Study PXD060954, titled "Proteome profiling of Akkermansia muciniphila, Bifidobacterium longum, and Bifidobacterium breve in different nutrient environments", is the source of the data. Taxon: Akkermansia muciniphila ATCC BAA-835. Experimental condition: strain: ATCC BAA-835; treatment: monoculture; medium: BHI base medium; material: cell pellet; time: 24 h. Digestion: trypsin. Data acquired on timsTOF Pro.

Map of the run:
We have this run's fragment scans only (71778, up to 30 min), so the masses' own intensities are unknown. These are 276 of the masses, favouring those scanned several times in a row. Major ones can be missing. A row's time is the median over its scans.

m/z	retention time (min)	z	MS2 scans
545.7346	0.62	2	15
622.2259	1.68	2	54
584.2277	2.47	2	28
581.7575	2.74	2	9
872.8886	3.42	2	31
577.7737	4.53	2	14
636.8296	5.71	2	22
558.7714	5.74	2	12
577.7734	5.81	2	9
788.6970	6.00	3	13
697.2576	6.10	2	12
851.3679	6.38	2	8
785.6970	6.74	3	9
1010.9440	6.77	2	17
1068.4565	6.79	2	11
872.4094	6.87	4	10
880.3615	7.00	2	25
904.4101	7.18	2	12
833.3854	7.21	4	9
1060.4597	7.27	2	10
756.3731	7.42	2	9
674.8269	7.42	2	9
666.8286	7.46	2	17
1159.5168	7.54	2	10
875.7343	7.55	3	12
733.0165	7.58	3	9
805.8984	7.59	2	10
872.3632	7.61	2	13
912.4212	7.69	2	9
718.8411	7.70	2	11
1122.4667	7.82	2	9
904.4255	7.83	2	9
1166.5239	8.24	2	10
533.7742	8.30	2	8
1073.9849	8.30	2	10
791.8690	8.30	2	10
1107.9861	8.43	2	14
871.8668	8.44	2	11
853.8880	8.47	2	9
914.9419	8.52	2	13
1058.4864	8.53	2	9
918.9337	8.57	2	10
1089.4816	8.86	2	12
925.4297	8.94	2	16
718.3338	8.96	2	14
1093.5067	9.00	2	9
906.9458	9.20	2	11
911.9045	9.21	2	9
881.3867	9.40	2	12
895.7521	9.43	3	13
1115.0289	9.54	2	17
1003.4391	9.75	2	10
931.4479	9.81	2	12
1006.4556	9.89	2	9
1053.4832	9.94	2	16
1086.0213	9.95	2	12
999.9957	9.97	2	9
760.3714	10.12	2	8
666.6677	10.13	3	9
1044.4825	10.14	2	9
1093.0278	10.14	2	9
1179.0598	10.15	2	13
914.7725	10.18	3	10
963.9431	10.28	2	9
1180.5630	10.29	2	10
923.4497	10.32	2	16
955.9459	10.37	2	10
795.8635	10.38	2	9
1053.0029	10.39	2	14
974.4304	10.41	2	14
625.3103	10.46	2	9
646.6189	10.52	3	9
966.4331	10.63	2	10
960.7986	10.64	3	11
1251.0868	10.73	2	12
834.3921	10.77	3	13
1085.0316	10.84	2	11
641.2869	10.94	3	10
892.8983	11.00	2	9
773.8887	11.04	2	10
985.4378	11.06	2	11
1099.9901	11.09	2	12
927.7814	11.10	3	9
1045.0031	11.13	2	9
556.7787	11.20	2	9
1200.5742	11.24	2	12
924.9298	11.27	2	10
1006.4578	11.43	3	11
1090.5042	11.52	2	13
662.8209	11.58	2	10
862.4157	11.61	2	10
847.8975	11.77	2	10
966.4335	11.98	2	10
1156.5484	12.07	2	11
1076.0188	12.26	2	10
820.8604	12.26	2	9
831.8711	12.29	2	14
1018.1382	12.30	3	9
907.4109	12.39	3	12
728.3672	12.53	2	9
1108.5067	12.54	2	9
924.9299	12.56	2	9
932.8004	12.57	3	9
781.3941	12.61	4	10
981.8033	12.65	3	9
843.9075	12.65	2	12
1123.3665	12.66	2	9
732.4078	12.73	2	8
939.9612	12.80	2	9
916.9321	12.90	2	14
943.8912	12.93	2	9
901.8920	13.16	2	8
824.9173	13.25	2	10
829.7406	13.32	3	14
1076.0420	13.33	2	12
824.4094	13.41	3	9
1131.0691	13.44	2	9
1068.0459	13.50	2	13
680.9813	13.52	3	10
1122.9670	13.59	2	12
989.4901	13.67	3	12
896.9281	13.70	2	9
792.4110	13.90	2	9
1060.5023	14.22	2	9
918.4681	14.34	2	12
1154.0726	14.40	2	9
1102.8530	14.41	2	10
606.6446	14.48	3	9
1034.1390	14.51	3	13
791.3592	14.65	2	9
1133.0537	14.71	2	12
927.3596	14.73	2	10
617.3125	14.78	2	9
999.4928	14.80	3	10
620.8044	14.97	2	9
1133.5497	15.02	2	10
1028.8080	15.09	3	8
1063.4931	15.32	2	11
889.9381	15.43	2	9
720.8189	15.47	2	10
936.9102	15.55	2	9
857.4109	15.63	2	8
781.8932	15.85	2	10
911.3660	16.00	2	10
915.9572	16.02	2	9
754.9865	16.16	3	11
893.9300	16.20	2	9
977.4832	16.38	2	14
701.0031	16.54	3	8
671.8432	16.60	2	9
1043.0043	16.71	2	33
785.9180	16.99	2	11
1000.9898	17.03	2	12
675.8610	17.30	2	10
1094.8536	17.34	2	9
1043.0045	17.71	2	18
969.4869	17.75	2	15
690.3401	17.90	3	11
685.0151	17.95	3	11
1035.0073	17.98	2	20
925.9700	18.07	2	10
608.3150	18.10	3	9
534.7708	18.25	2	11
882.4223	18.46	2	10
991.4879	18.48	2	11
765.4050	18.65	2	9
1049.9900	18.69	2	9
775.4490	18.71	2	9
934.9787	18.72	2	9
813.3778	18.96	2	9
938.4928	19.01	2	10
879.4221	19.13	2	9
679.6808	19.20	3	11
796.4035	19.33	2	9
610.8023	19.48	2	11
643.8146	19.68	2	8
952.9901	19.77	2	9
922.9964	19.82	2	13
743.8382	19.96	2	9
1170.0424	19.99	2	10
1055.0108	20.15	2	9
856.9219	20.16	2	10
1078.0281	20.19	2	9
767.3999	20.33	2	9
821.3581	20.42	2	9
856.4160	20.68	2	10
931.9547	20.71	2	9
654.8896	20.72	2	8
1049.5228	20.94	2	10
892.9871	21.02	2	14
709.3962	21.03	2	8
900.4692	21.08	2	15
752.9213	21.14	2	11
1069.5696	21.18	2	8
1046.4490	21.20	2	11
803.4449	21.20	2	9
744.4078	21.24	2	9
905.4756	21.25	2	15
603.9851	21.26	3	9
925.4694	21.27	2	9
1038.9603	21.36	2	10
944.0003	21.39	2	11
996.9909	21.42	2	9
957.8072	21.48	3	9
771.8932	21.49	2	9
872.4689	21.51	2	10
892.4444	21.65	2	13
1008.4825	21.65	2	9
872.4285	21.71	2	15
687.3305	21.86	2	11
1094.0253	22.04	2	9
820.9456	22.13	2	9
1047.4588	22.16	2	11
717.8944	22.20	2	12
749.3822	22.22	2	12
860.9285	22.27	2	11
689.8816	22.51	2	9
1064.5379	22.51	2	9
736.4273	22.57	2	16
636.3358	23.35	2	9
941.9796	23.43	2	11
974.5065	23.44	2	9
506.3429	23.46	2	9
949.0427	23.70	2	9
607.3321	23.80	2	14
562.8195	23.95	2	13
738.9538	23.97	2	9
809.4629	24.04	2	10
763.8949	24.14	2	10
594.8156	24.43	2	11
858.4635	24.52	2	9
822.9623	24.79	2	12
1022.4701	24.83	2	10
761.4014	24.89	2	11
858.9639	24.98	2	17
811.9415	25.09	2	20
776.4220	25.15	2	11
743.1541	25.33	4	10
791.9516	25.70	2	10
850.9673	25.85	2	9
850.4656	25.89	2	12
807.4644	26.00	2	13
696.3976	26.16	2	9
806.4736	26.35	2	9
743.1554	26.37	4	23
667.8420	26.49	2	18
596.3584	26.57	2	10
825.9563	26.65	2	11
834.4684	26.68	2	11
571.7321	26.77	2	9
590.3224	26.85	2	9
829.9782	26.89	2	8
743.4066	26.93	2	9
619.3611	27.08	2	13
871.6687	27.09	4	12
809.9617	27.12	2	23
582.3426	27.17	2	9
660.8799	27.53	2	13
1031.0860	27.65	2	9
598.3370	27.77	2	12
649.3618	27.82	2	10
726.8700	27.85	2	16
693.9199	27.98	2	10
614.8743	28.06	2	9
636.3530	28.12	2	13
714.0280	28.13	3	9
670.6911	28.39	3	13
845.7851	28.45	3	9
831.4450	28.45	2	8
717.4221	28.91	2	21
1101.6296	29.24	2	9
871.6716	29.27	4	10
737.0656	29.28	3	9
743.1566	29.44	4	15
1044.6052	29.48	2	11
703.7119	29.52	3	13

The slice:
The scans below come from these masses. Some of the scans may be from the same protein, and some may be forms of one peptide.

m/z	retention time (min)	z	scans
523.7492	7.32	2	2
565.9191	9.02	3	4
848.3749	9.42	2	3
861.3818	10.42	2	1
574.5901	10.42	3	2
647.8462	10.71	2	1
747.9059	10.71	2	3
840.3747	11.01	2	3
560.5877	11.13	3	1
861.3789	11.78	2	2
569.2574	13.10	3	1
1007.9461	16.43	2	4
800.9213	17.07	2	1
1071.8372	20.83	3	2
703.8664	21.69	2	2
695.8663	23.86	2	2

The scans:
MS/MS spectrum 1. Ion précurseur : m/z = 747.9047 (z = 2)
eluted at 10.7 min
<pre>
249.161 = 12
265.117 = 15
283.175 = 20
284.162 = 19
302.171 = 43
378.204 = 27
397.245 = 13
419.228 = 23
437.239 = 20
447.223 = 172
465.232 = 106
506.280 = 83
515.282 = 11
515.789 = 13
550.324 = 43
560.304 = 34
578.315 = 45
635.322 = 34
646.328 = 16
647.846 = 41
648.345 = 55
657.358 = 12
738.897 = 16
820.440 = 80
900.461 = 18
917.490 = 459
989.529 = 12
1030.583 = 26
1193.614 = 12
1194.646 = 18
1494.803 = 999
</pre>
Plausible peptides:
* SITYLPGKEPHPR | high
Protein: NADH dehydrogenase (Quinone) (Amuc_1612, B2ULY8)
Marked peaks:
  506.28 y4
  635.32 y5
  820.44 y7
  917.49 y8
  1030.58 y9
  515.79 y9++
  647.85 y11++
  302.17 b3
  465.23 b4
  578.32 b5
  989.53 b9
  900.46 y8-NH3
  284.16 b3-H2O
  447.22 b4-H2O
  560.30 b5-H2O
  657.36 b6-H2O
  437.24 a4
  550.32 a5
  738.90 p-H2O++
  1494.80 p
  265.12 int(TY)
  283.18 int(PGK)
  646.33 int(PGKEPH)
  648.35 y11++ isotope

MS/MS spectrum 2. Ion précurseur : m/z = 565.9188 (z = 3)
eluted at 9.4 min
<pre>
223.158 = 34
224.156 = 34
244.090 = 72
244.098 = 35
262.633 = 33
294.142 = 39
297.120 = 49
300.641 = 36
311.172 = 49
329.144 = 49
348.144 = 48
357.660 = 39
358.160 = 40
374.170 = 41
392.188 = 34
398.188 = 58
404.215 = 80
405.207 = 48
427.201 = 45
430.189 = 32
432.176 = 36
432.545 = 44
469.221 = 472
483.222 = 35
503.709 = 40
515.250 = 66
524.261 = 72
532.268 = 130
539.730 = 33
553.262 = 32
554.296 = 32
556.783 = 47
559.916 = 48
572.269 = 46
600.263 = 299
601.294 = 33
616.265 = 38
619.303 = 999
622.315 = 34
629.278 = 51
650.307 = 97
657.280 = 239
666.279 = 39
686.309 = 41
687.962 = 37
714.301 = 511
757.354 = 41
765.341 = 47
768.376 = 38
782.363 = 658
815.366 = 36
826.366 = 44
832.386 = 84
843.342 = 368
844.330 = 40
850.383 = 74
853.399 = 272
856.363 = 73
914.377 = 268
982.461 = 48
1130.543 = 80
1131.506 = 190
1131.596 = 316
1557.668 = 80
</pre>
Plausible peptides:
* HIM[Oxidation]AMGGEAYSQEGAK | high
Protein: NADH dehydrogenase (Quinone) (Amuc_1612, B2ULY8)
Marked peaks:
  404.22 y4
  532.27 y5
  619.30 y6
  782.36 y7
  853.40 y8
  427.20 y8++
  982.46 y9
  398.19 b3
  469.22 b4
  600.26 b5
  300.64 b5++
  657.28 b6
  329.14 b6++
  714.30 b7
  357.66 b7++
  843.34 b8
  914.38 b9
  515.25 y5-NH3
  601.29 y6-H2O
  765.34 y7-NH3
  483.22 y9-NH3++
  539.73 y11-H2O++
  650.31 b7-CH4SO
  850.38 b9-CH4SO
  223.16 a2
  572.27 a5
  686.31 a7
  559.92 p-H2O+++
  244.09 int(GGE)

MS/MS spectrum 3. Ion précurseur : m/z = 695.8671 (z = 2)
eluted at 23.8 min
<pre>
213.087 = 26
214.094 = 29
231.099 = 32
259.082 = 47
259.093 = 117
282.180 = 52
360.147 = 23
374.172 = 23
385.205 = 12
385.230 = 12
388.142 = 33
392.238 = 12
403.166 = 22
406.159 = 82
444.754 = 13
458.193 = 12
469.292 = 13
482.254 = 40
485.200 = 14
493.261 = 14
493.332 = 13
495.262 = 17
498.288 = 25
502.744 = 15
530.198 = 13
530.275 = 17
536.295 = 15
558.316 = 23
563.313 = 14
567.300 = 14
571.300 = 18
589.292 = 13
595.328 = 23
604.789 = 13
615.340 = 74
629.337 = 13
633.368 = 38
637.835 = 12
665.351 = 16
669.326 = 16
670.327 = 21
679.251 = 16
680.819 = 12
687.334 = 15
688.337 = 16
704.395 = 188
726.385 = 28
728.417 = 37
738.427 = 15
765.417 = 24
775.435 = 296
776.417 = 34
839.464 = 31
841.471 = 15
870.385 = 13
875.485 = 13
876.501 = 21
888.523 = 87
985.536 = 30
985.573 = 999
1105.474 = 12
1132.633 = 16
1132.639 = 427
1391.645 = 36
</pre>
Plausible peptides:
* EEFPIAAEIMLK | high
Protein: NADH dehydrogenase (Quinone) (Amuc_1612, B2ULY8)
Marked peaks:
  633.37 y5
  704.40 y6
  775.44 y7
  888.52 y8
  985.57 y9
  1132.64 y10
  259.09 b2
  406.16 b3
  687.33 b6
  558.32 y10-NH3++
  485.20 b4-H2O
  669.33 b6-H2O
  231.10 a2
  282.18 int(PIA)
  374.17 int(EFP)
  385.21 int(IAAE)

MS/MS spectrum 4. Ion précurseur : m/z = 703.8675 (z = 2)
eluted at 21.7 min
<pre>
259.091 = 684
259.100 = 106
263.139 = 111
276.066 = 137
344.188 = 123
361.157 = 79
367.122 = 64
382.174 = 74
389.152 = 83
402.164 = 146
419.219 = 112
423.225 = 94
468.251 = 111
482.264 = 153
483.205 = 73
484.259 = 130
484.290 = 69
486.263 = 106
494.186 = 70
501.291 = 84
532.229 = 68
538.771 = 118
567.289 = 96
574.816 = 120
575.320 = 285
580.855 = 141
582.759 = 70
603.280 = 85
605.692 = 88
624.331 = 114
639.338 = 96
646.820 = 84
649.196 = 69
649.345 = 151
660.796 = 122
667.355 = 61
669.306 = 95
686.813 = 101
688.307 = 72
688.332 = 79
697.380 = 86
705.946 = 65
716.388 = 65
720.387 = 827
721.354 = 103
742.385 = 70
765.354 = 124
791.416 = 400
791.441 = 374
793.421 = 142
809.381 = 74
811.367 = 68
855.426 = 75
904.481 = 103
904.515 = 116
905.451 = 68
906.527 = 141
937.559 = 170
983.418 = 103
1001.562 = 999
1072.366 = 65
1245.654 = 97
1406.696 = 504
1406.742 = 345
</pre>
Compared with scan 3, this peptide measures about 16.00 Da heavier. Recurring here: scan 3's b2. Moved by the same mass: that scan's y6 to 720.39, y7 to 791.44, y8 to 904.52, y9 to 1001.56.
Plausible peptides:
* EEFPIAAEIM[Oxidation]LK | fairly high
Protein: NADH dehydrogenase (Quinone) (Amuc_1612, B2ULY8)
Marked peaks:
  649.35 y5
  720.39 y6
  791.44 y7
  904.52 y8
  1001.56 y9
  501.29 y9++
  574.82 y10++
  639.34 y11++
  259.09 b2
  937.56 y9-CH4SO

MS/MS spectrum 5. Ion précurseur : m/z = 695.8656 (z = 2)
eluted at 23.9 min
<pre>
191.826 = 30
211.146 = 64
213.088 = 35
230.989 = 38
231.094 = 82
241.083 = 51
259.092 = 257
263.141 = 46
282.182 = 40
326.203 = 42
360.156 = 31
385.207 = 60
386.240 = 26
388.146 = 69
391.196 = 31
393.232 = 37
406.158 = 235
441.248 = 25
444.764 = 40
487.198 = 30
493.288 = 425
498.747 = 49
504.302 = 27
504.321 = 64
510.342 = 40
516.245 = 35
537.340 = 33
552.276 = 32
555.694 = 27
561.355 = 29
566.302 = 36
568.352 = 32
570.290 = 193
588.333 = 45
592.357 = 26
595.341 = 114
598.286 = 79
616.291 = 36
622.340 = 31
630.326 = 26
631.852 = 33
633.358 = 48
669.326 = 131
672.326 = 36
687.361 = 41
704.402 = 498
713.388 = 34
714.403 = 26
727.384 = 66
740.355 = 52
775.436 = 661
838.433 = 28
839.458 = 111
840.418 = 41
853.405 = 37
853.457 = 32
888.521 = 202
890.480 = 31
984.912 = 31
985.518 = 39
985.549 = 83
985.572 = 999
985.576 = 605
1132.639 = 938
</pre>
Same precursor as scan 3 and at about the same time. The peaks in common include scan 3's b2, b3, y5, y6, y7, y8, y9 and y10.
Plausible peptides:
* EEFPIAAEIMLK | high
Protein: NADH dehydrogenase (Quinone) (Amuc_1612, B2ULY8)
Marked peaks:
  504.32 y4
  633.36 y5
  704.40 y6
  775.44 y7
  888.52 y8
  444.76 y8++
  985.58 y9
  493.29 y9++
  1132.64 y10
  259.09 b2
  406.16 b3
  616.29 b5
  622.34 y11-H2O++
  241.08 b2-H2O
  388.15 b3-H2O
  598.29 b5-H2O
  669.33 b6-H2O
  740.36 b7-H2O
  231.09 a2
  687.36 p-NH3++
  282.18 int(PIA)
  385.21 int(IAAE)
  595.34 int(PIAAEI)

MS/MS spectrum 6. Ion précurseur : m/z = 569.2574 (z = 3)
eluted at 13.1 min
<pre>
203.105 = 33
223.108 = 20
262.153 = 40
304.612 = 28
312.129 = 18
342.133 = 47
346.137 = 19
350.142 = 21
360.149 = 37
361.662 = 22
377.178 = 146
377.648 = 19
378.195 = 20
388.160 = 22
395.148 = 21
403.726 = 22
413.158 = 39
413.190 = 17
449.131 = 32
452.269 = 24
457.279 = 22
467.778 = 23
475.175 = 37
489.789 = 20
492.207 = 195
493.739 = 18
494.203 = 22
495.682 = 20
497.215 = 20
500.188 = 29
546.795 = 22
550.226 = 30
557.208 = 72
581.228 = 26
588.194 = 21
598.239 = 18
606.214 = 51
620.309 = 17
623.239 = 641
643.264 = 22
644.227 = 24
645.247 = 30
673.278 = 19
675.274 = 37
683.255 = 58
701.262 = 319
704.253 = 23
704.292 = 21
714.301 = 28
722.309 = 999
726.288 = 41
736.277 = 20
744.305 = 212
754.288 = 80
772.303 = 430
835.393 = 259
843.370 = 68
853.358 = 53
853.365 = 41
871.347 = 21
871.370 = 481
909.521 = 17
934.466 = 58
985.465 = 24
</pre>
Plausible peptides:
* HGSMSGSGAVIVMDDSR | high
Protein: NADH dehydrogenase (Quinone) (Amuc_1612, B2ULY8)
Marked peaks:
  262.15 y2
  377.18 y3
  492.21 y4
  623.24 y5
  312.13 y5++
  722.31 y6
  361.66 y6++
  835.39 y7
  934.47 y8
  413.16 b4
  500.19 b5
  557.21 b6
  701.26 b8
  772.30 b9
  871.37 b10
  360.15 y3-NH3
  475.18 y4-NH3
  606.21 y5-NH3
  704.29 y6-H2O
  395.15 b4-H2O
  683.26 b8-H2O
  342.13 b8-H2O++
  754.29 b9-H2O
  377.65 b9-H2O++
  853.37 b10-H2O
  744.31 a9
  843.37 a10
  449.13 int(MDDS)

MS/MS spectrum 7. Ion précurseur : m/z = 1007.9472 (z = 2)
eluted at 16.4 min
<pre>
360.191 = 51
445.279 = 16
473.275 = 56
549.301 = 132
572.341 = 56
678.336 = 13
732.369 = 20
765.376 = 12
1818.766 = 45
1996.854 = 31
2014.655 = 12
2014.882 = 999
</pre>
Plausible peptides:
* PVYLVC[Carbamidomethyl]NC[Carbamidomethyl]DESEPGTFK | high
Protein: NADH dehydrogenase (Quinone) (Amuc_1612, B2ULY8)
Marked peaks:
  549.30 y5
  678.34 y6
  765.38 y7
  1818.77 y15
  360.19 b3
  473.28 b4
  572.34 b5
  732.37 b6
  445.28 a4
  2014.88 p

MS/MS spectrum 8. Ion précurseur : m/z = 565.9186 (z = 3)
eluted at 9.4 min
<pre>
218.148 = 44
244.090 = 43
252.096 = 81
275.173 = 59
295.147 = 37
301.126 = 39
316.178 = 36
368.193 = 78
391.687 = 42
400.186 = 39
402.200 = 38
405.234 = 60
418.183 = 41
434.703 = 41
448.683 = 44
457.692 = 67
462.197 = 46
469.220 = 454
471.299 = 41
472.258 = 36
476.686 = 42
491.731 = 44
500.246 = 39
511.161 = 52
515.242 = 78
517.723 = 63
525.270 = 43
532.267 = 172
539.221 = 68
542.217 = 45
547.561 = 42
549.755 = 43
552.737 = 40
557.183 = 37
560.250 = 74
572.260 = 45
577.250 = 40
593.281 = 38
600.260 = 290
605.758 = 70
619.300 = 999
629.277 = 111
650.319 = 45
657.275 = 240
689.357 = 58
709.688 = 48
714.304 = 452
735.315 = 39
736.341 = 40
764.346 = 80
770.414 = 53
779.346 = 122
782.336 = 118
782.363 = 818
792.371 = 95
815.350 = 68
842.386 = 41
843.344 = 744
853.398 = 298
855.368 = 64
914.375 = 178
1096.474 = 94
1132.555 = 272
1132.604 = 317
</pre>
Same precursor as scan 2 and at about the same time. Recurring here: that scan's b6, b7, b8, b9, y5, y6, y7 and y8.
Plausible peptides:
* HIM[Oxidation]AMGGEAYSQEGAK | fairly high
Protein: NADH dehydrogenase (Quinone) (Amuc_1612, B2ULY8)
Marked peaks:
  218.15 y2
  275.17 y3
  532.27 y5
  619.30 y6
  782.36 y7
  391.69 y7++
  853.40 y8
  491.73 y9++
  1096.47 y11
  469.22 b4
  600.26 b5
  657.28 b6
  714.30 b7
  843.34 b8
  914.38 b9
  457.69 b9++
  539.22 b10++
  515.24 y5-NH3
  764.35 y7-H2O
  605.76 y12-NH3++
  593.28 b6-CH4SO
  779.35 b8-CH4SO
  448.68 b9-H2O++
  815.35 a8
  560.25 p-NH3+++
  244.09 int(GGE)

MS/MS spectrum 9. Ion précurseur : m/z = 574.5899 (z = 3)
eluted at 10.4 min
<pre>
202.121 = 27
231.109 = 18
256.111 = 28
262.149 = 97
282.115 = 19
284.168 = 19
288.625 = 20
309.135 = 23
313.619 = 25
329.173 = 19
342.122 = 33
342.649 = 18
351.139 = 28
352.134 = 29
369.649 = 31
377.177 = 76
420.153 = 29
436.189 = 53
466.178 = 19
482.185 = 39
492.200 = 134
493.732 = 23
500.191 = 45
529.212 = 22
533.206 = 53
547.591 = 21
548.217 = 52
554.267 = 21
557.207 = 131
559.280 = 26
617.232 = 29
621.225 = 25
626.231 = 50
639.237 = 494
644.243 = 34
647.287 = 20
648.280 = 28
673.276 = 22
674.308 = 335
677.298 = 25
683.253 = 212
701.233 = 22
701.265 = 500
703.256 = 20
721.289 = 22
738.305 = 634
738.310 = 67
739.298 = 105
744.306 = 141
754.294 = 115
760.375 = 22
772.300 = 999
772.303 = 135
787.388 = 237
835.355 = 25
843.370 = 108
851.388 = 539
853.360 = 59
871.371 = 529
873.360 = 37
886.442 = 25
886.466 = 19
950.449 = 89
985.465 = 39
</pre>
Relative to scan 6, the neutral mass is about 16.00 Da heavier. Shared peaks include scan 6's b5, b6, b8, b9, b10, y2, y3 and y4. Moved by the same mass: that scan's y5 to 639.24, y6 to 738.31, y7 to 851.39, y8 to 950.45.
Plausible peptides:
* HGSMSGSGAVIVM[Oxidation]DDSR | high
Protein: NADH dehydrogenase (Quinone) (Amuc_1612, B2ULY8)
Marked peaks:
  262.15 y2
  377.18 y3
  492.20 y4
  639.24 y5
  738.31 y6
  851.39 y7
  950.45 y8
  282.12 b3
  500.19 b5
  557.21 b6
  644.24 b7
  701.27 b8
  351.14 b8++
  772.30 b9
  871.37 b10
  436.19 b10++
  621.23 y5-H2O
  674.31 y6-CH4SO
  721.29 y6-NH3
  787.39 y7-CH4SO
  482.19 b5-H2O
  626.23 b7-H2O
  313.62 b7-H2O++
  683.25 b8-H2O
  754.29 b9-H2O
  853.36 b10-H2O
  744.31 a9
  843.37 a10

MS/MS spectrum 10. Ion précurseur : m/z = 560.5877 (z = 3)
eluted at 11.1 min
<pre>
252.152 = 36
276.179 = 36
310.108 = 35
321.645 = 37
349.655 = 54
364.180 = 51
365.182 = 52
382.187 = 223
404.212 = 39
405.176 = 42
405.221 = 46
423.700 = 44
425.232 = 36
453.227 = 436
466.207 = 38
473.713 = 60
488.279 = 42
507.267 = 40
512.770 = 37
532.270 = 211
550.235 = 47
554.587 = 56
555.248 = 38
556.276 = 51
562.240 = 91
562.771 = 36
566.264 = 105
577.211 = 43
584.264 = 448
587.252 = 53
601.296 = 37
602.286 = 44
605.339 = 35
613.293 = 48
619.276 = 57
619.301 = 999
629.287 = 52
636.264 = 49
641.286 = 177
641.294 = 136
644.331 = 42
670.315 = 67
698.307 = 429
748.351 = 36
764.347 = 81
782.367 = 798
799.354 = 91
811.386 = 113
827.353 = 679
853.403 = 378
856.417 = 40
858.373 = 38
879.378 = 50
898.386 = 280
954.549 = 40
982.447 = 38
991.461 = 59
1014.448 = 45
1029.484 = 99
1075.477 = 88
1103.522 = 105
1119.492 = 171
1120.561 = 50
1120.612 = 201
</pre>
Compared with scan 8, the neutral mass is about 15.99 Da lighter. The peaks in common include scan 8's y5, y6, y7 and y8. Shifted by that mass: that scan's b4 to 453.23, b5 to 584.26, b6 to 641.29, b7 to 698.31, b8 to 827.35.
Plausible peptides:
* HIMAMGGEAYSQEGAK | high
Protein: NADH dehydrogenase (Quinone) (Amuc_1612, B2ULY8)
Marked peaks:
  404.21 y4
  532.27 y5
  619.30 y6
  782.37 y7
  853.40 y8
  982.45 y9
  382.19 b3
  453.23 b4
  584.26 b5
  641.29 b6
  698.31 b7
  349.66 b7++
  827.35 b8
  898.39 b9
  601.30 y6-H2O
  764.35 y7-H2O
  364.18 b3-H2O
  405.18 b8-H2O++
  425.23 a4
  613.29 a6
  670.32 a7
  799.35 a8
  554.59 p-H2O+++

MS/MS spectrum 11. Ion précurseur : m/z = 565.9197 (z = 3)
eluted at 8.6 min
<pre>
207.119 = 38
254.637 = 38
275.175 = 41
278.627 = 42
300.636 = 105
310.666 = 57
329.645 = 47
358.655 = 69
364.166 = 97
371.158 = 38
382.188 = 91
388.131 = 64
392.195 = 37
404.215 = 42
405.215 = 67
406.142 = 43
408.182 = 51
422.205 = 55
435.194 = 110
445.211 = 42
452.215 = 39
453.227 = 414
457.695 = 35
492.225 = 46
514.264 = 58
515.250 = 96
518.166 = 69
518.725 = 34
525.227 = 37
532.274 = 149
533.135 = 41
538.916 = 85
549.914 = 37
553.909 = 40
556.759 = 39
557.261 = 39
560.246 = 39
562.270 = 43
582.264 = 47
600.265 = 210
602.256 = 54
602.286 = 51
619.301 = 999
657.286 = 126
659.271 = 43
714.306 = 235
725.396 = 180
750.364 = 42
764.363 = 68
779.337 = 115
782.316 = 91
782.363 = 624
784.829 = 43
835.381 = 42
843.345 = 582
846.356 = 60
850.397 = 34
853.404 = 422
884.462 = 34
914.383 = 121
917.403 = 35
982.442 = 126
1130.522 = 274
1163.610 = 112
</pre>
Same precursor as scan 2. A modification may sit on another residue here, which would move the fragments between the two sites. Shared peaks include that scan's b8, b9, y4, y5, y6, y7, y8 and y9.
Plausible peptides:
* HIMAM[Oxidation]GGEAYSQEGAK | high
Protein: NADH dehydrogenase (Quinone) (Amuc_1612, B2ULY8)
Marked peaks:
  275.18 y3
  404.22 y4
  532.27 y5
  619.30 y6
  782.36 y7
  853.40 y8
  982.44 y9
  382.19 b3
  453.23 b4
  600.27 b5
  300.64 b5++
  657.29 b6
  714.31 b7
  843.35 b8
  914.38 b9
  457.70 b9++
  514.26 y5-H2O
  515.25 y5-NH3
  602.29 y6-NH3
  764.36 y7-H2O
  835.38 y8-H2O
  582.26 b5-H2O
  560.25 p-NH3+++

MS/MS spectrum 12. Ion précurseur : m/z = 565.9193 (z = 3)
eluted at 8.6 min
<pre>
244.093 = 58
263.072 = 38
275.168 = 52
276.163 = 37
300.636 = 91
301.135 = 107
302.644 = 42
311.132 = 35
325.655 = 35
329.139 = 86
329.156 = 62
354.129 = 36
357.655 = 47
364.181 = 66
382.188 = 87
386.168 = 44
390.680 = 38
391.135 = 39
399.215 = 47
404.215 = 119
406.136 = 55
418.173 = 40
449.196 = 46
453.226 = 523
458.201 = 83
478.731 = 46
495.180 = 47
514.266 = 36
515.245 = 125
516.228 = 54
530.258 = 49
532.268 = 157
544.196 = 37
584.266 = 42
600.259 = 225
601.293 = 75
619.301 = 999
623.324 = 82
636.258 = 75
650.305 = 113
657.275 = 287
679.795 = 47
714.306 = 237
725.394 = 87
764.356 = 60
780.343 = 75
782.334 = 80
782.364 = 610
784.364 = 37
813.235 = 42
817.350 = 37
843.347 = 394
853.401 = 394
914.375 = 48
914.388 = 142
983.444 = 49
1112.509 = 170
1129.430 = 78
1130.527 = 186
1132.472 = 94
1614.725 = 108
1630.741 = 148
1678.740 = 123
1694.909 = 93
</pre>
The same precursor as scan 11 and at about the same time. Recurring here: scan 11's b8, b9, y3, y4, y5, y6, y7 and y8.
Plausible peptides:
* HIMAM[Oxidation]GGEAYSQEGAK | high
Protein: NADH dehydrogenase (Quinone) (Amuc_1612, B2ULY8)
Marked peaks:
  275.17 y3
  404.22 y4
  532.27 y5
  619.30 y6
  782.36 y7
  853.40 y8
  382.19 b3
  453.23 b4
  600.26 b5
  300.64 b5++
  657.28 b6
  329.14 b6++
  714.31 b7
  357.66 b7++
  843.35 b8
  914.39 b9
  514.27 y5-H2O
  515.25 y5-NH3
  601.29 y6-H2O
  764.36 y7-H2O
  364.18 b3-H2O
  650.31 b7-CH4SO
  244.09 int(GGE)
  386.17 int(QEGA)

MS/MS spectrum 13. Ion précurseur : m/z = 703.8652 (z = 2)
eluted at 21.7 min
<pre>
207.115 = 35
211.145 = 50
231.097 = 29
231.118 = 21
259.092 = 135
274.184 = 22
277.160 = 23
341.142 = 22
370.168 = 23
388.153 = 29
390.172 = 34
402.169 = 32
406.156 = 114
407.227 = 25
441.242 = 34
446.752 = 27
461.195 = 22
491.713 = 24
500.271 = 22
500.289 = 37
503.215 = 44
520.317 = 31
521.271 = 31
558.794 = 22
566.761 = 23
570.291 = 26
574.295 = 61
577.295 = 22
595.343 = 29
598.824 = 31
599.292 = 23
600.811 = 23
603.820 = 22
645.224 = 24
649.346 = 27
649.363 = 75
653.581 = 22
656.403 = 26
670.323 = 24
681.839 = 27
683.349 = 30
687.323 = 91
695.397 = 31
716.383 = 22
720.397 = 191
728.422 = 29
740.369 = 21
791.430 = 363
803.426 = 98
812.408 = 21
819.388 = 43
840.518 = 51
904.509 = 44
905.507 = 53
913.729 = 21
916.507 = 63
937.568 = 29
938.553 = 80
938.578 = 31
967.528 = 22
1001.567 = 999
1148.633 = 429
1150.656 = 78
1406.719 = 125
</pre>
Same precursor as scan 4 and at about the same time. Recurring here: scan 4's b2, y6, y7, y8 and y9.
Plausible peptides:
* EEFPIAAEIM[Oxidation]LK | high
Protein: NADH dehydrogenase (Quinone) (Amuc_1612, B2ULY8)
Marked peaks:
  407.23 y3
  520.32 y4
  649.36 y5
  720.40 y6
  791.43 y7
  904.51 y8
  1001.57 y9
  1148.63 y10
  259.09 b2
  406.16 b3
  503.22 b4
  687.32 b6
  840.52 y8-CH4SO
  937.57 y9-CH4SO
  388.15 b3-H2O
  740.37 b7-H2O
  231.10 a2
  1406.72 p
  211.15 int(PI)
  595.34 int(PIAAEI)
  938.58 y9-CH4SO isotope

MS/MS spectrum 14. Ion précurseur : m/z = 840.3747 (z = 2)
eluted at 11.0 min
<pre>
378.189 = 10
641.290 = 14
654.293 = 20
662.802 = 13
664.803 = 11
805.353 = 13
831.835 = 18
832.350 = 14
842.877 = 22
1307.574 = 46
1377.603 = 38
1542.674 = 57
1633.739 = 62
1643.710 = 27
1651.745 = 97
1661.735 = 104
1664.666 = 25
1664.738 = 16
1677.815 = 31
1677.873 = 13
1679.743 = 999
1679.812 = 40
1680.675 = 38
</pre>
Plausible peptides:
* HIMAMGGEAYSQEGAK | low
Protein: NADH dehydrogenase (Quinone) (Amuc_1612, B2ULY8), if the peptide is right
Marked peaks:
  1542.67 y15
  641.29 b6
  1679.74 p

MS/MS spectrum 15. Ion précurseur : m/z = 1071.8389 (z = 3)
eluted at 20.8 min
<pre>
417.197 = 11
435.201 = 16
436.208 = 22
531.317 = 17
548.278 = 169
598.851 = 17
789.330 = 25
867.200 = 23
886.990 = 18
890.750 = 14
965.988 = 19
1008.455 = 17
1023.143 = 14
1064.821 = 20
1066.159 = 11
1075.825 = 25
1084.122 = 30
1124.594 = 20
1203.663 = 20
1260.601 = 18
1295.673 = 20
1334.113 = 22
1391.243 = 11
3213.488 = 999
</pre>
Plausible peptides:
* WTFIPPNNTKPVYLVC[Carbamidomethyl]NC[Carbamidomethyl]DESEPGTFK | low
Protein: NADH dehydrogenase (Quinone) (Amuc_1612, B2ULY8), if the peptide is right
Marked peaks:
  435.20 b3
  548.28 b4
  965.99 b16++
  417.20 b3-H2O
  1066.16 p-NH3+++
  3213.49 p

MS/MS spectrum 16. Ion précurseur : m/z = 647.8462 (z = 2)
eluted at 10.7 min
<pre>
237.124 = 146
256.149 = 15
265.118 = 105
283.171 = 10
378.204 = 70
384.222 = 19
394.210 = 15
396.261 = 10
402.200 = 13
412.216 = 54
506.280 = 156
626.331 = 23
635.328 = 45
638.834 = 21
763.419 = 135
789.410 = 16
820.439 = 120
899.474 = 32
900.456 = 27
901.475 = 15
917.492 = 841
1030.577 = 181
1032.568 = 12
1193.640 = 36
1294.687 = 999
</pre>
Relative to scan 1, the neutral mass is about 200.12 Da lighter. Shared peaks include scan 1's y4, y5, y7, y8 and y9. Moved by the same mass: scan 1's b4 to 265.12 (b2 here), b5 to 378.20 (b3 here), b9 to 789.41 (b7 here).
Plausible peptides:
* TYLPGKEPHPR | high
Protein: NADH dehydrogenase (Quinone) (Amuc_1612, B2ULY8)
Marked peaks:
  506.28 y4
  635.33 y5
  763.42 y6
  820.44 y7
  917.49 y8
  1030.58 y9
  1193.64 y10
  265.12 b2
  378.20 b3
  789.41 b7
  899.47 y8-H2O
  237.12 a2
  1294.69 p
  396.26 int(LPGK)
  412.22 int(PGKE)

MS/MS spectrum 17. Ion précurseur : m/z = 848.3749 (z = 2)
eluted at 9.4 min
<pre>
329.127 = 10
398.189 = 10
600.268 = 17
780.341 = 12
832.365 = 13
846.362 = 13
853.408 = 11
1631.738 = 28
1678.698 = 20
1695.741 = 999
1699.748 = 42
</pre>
The same neutral mass as scan 2, at another charge and at about the same time. The peaks in common include that scan's b3, b5 and y8.
Plausible peptides:
* HIM[Oxidation]AMGGEAYSQEGAK | low
* HIMAM[Oxidation]GGEAYSQEGAK | very low
Protein: NADH dehydrogenase (Quinone) (Amuc_1612, B2ULY8), if the peptide is right
Marked peaks, assuming the first:
  853.41 y8
  398.19 b3
  600.27 b5
  1695.74 p

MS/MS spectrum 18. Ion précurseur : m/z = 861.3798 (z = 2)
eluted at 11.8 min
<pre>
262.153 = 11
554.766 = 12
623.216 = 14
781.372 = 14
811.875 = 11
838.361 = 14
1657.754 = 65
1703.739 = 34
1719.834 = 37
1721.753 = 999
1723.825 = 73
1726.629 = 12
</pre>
Plausible peptides:
* HGSMSGSGAVIVM[Oxidation]DDSR | very low
* HGSM[Oxidation]SGSGAVIVMDDSR | very low
Protein: NADH dehydrogenase (Quinone) (Amuc_1612, B2ULY8), if the peptide is right
Marked peaks, assuming the first:
  262.15 y2
  1721.75 p

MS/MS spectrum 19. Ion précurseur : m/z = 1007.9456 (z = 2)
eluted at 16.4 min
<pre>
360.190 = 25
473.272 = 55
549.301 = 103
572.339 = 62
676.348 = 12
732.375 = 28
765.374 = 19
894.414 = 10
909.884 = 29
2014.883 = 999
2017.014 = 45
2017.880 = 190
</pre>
Same precursor as scan 7 and at about the same time. The peaks in common include that scan's b3, b4, b5, b6, y5 and y7.
Plausible peptides:
* PVYLVC[Carbamidomethyl]NC[Carbamidomethyl]DESEPGTFK | high
Protein: NADH dehydrogenase (Quinone) (Amuc_1612, B2ULY8)
Marked peaks:
  549.30 y5
  765.37 y7
  894.41 y8
  909.88 y15++
  360.19 b3
  473.27 b4
  572.34 b5
  732.38 b6
  2014.88 p

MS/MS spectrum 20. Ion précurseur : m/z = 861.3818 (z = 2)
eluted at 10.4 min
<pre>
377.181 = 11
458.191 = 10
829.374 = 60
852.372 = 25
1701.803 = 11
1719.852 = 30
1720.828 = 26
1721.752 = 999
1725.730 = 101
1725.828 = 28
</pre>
Plausible peptides:
* HGSM[Oxidation]SGSGAVIVMDDSR | very low
* HGSMSGSGAVIVM[Oxidation]DDSR | very low
Protein: NADH dehydrogenase (Quinone) (Amuc_1612, B2ULY8), if the peptide is right
Marked peaks, assuming the first:
  377.18 y3
  852.37 p-H2O++
  1721.75 p

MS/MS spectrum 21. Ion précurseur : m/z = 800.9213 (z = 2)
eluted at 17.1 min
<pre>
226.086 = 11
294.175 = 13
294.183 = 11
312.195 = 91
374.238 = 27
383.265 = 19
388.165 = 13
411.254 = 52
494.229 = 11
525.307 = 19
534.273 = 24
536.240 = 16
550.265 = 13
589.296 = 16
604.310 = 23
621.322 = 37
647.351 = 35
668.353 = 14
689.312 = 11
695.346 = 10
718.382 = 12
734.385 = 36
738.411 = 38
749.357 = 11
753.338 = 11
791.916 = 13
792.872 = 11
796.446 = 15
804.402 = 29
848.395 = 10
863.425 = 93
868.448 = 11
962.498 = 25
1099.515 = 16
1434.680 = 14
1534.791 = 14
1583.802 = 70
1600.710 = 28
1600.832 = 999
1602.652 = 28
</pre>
Plausible peptides:
* PTIVNNVESLC[Carbamidomethyl]QVK | high
Protein: NADH dehydrogenase (Quinone) (Amuc_1612, B2ULY8)
Marked peaks:
  374.24 y3
  534.27 y4
  647.35 y5
  734.39 y6
  863.43 y7
  962.50 y8
  312.20 b3
  411.25 b4
  525.31 b5
  738.41 b7
  294.18 b3-H2O
  383.27 a4
  791.92 p-H2O++
  1600.83 p
  388.17 int(C[Carbamidomethyl]QV)

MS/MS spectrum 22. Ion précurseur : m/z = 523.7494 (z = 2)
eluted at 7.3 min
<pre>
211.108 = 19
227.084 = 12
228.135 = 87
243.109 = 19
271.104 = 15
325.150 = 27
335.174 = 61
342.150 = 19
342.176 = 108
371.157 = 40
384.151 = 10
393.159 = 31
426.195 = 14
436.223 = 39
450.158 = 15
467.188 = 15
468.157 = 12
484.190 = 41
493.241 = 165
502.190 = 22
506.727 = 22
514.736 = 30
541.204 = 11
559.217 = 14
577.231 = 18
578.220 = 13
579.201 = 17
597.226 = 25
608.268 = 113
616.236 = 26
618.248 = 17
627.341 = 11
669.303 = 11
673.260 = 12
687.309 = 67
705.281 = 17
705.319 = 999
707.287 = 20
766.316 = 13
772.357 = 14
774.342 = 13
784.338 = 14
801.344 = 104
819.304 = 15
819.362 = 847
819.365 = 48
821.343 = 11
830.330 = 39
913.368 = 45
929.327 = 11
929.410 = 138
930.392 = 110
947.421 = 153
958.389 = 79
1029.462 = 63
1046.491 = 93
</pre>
Plausible peptides:
* VQNPDGTMGK | high
Protein: NADH dehydrogenase (Quinone) (Amuc_1612, B2ULY8)
Marked peaks:
  335.17 y3
  436.22 y4
  493.24 y5
  608.27 y6
  705.32 y7
  819.37 y8
  947.42 y9
  228.14 b2
  342.18 b3
  687.31 y7-H2O
  801.34 y8-H2O
  929.41 y9-H2O
  930.39 y9-NH3
  211.11 b2-NH3
  325.15 b3-NH3
  514.74 p-H2O++
  1046.49 p
  243.11 int(QN)
  371.16 int(PDGT)
  384.15 int(NPDG)
  559.22 int(PDGTMG)

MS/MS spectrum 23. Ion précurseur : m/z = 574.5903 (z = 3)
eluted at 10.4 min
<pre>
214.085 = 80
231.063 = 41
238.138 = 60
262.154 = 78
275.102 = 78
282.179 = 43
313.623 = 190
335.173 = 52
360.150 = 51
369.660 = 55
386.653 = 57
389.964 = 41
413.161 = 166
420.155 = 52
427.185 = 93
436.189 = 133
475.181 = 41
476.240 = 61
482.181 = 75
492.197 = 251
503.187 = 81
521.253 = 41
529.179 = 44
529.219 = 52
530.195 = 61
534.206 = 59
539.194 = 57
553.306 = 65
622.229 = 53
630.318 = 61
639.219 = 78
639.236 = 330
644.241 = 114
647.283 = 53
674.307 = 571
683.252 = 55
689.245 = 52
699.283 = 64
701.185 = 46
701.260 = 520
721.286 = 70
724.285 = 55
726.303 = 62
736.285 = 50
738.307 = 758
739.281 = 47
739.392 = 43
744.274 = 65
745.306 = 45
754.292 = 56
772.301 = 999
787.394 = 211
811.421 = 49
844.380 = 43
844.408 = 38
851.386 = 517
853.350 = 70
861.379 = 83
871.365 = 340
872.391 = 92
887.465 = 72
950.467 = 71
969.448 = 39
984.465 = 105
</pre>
Same precursor as scan 9 and at about the same time. Shared peaks include scan 9's b10, b10++, y2, y4, y5, y6, y7 and y8.
Plausible peptides:
* HGSMSGSGAVIVM[Oxidation]DDSR | high
Protein: NADH dehydrogenase (Quinone) (Amuc_1612, B2ULY8)
Marked peaks:
  262.15 y2
  492.20 y4
  639.24 y5
  738.31 y6
  369.66 y6++
  851.39 y7
  950.47 y8
  413.16 b4
  644.24 b7
  701.26 b8
  772.30 b9
  386.65 b9++
  871.37 b10
  436.19 b10++
  984.47 b11
  360.15 y3-NH3
  475.18 y4-NH3
  674.31 y6-CH4SO
  721.29 y6-NH3
  787.39 y7-CH4SO
  482.18 b5-H2O
  539.19 b6-H2O
  313.62 b7-H2O++
  683.25 b8-H2O
  754.29 b9-H2O
  853.35 b10-H2O
  427.19 b10-H2O++
  861.38 p++

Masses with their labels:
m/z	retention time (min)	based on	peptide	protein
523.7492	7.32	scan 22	VQNPDGTMGK	NADH dehydrogenase (Quinone) (B2ULY8)
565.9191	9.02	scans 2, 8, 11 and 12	HIMAM[Oxidation]GGEAYSQEGAK	NADH dehydrogenase (Quinone) (B2ULY8)
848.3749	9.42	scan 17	HIM[Oxidation]AMGGEAYSQEGAK (uncertain)	NADH dehydrogenase (Quinone) (B2ULY8), if the peptide is right
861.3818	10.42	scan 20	HGSM[Oxidation]SGSGAVIVMDDSR (only a guess)	NADH dehydrogenase (Quinone) (B2ULY8), if the peptide is right
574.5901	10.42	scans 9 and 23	HGSMSGSGAVIVM[Oxidation]DDSR	NADH dehydrogenase (Quinone) (B2ULY8)
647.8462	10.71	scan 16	TYLPGKEPHPR	NADH dehydrogenase (Quinone) (B2ULY8)
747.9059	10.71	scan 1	SITYLPGKEPHPR	NADH dehydrogenase (Quinone) (B2ULY8)
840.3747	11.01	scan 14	HIMAMGGEAYSQEGAK (uncertain)	NADH dehydrogenase (Quinone) (B2ULY8), if the peptide is right
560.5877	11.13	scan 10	HIMAMGGEAYSQEGAK	NADH dehydrogenase (Quinone) (B2ULY8)
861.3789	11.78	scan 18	HGSMSGSGAVIVM[Oxidation]DDSR (only a guess)	NADH dehydrogenase (Quinone) (B2ULY8), if the peptide is right
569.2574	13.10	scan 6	HGSMSGSGAVIVMDDSR	NADH dehydrogenase (Quinone) (B2ULY8)
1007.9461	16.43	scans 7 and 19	PVYLVC[Carbamidomethyl]NC[Carbamidomethyl]DESEPGTFK	NADH dehydrogenase (Quinone) (B2ULY8)
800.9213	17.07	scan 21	PTIVNNVESLC[Carbamidomethyl]QVK	NADH dehydrogenase (Quinone) (B2ULY8)
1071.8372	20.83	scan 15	WTFIPPNNTKPVYLVC[Carbamidomethyl]NC[Carbamidomethyl]DESEPGTFK (uncertain)	NADH dehydrogenase (Quinone) (B2ULY8), if the peptide is right
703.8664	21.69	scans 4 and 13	EEFPIAAEIM[Oxidation]LK	NADH dehydrogenase (Quinone) (B2ULY8)
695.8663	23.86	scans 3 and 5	EEFPIAAEIMLK	NADH dehydrogenase (Quinone) (B2ULY8)

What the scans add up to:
- Scans 1, 2, 3, 4, 5, 6, 7, 8, 9, 10, 11, 12, 13, 16, 19, 21, 22 and 23: 8 peptides of NADH dehydrogenase (Quinone) (Amuc_1612, B2ULY8). These scans cover residues 2-14, 88-104, 138-149, 218-247, 314-323 and 339-355 of its 466 residues. Scans 14, 15, 17, 18 and 20 may belong here too.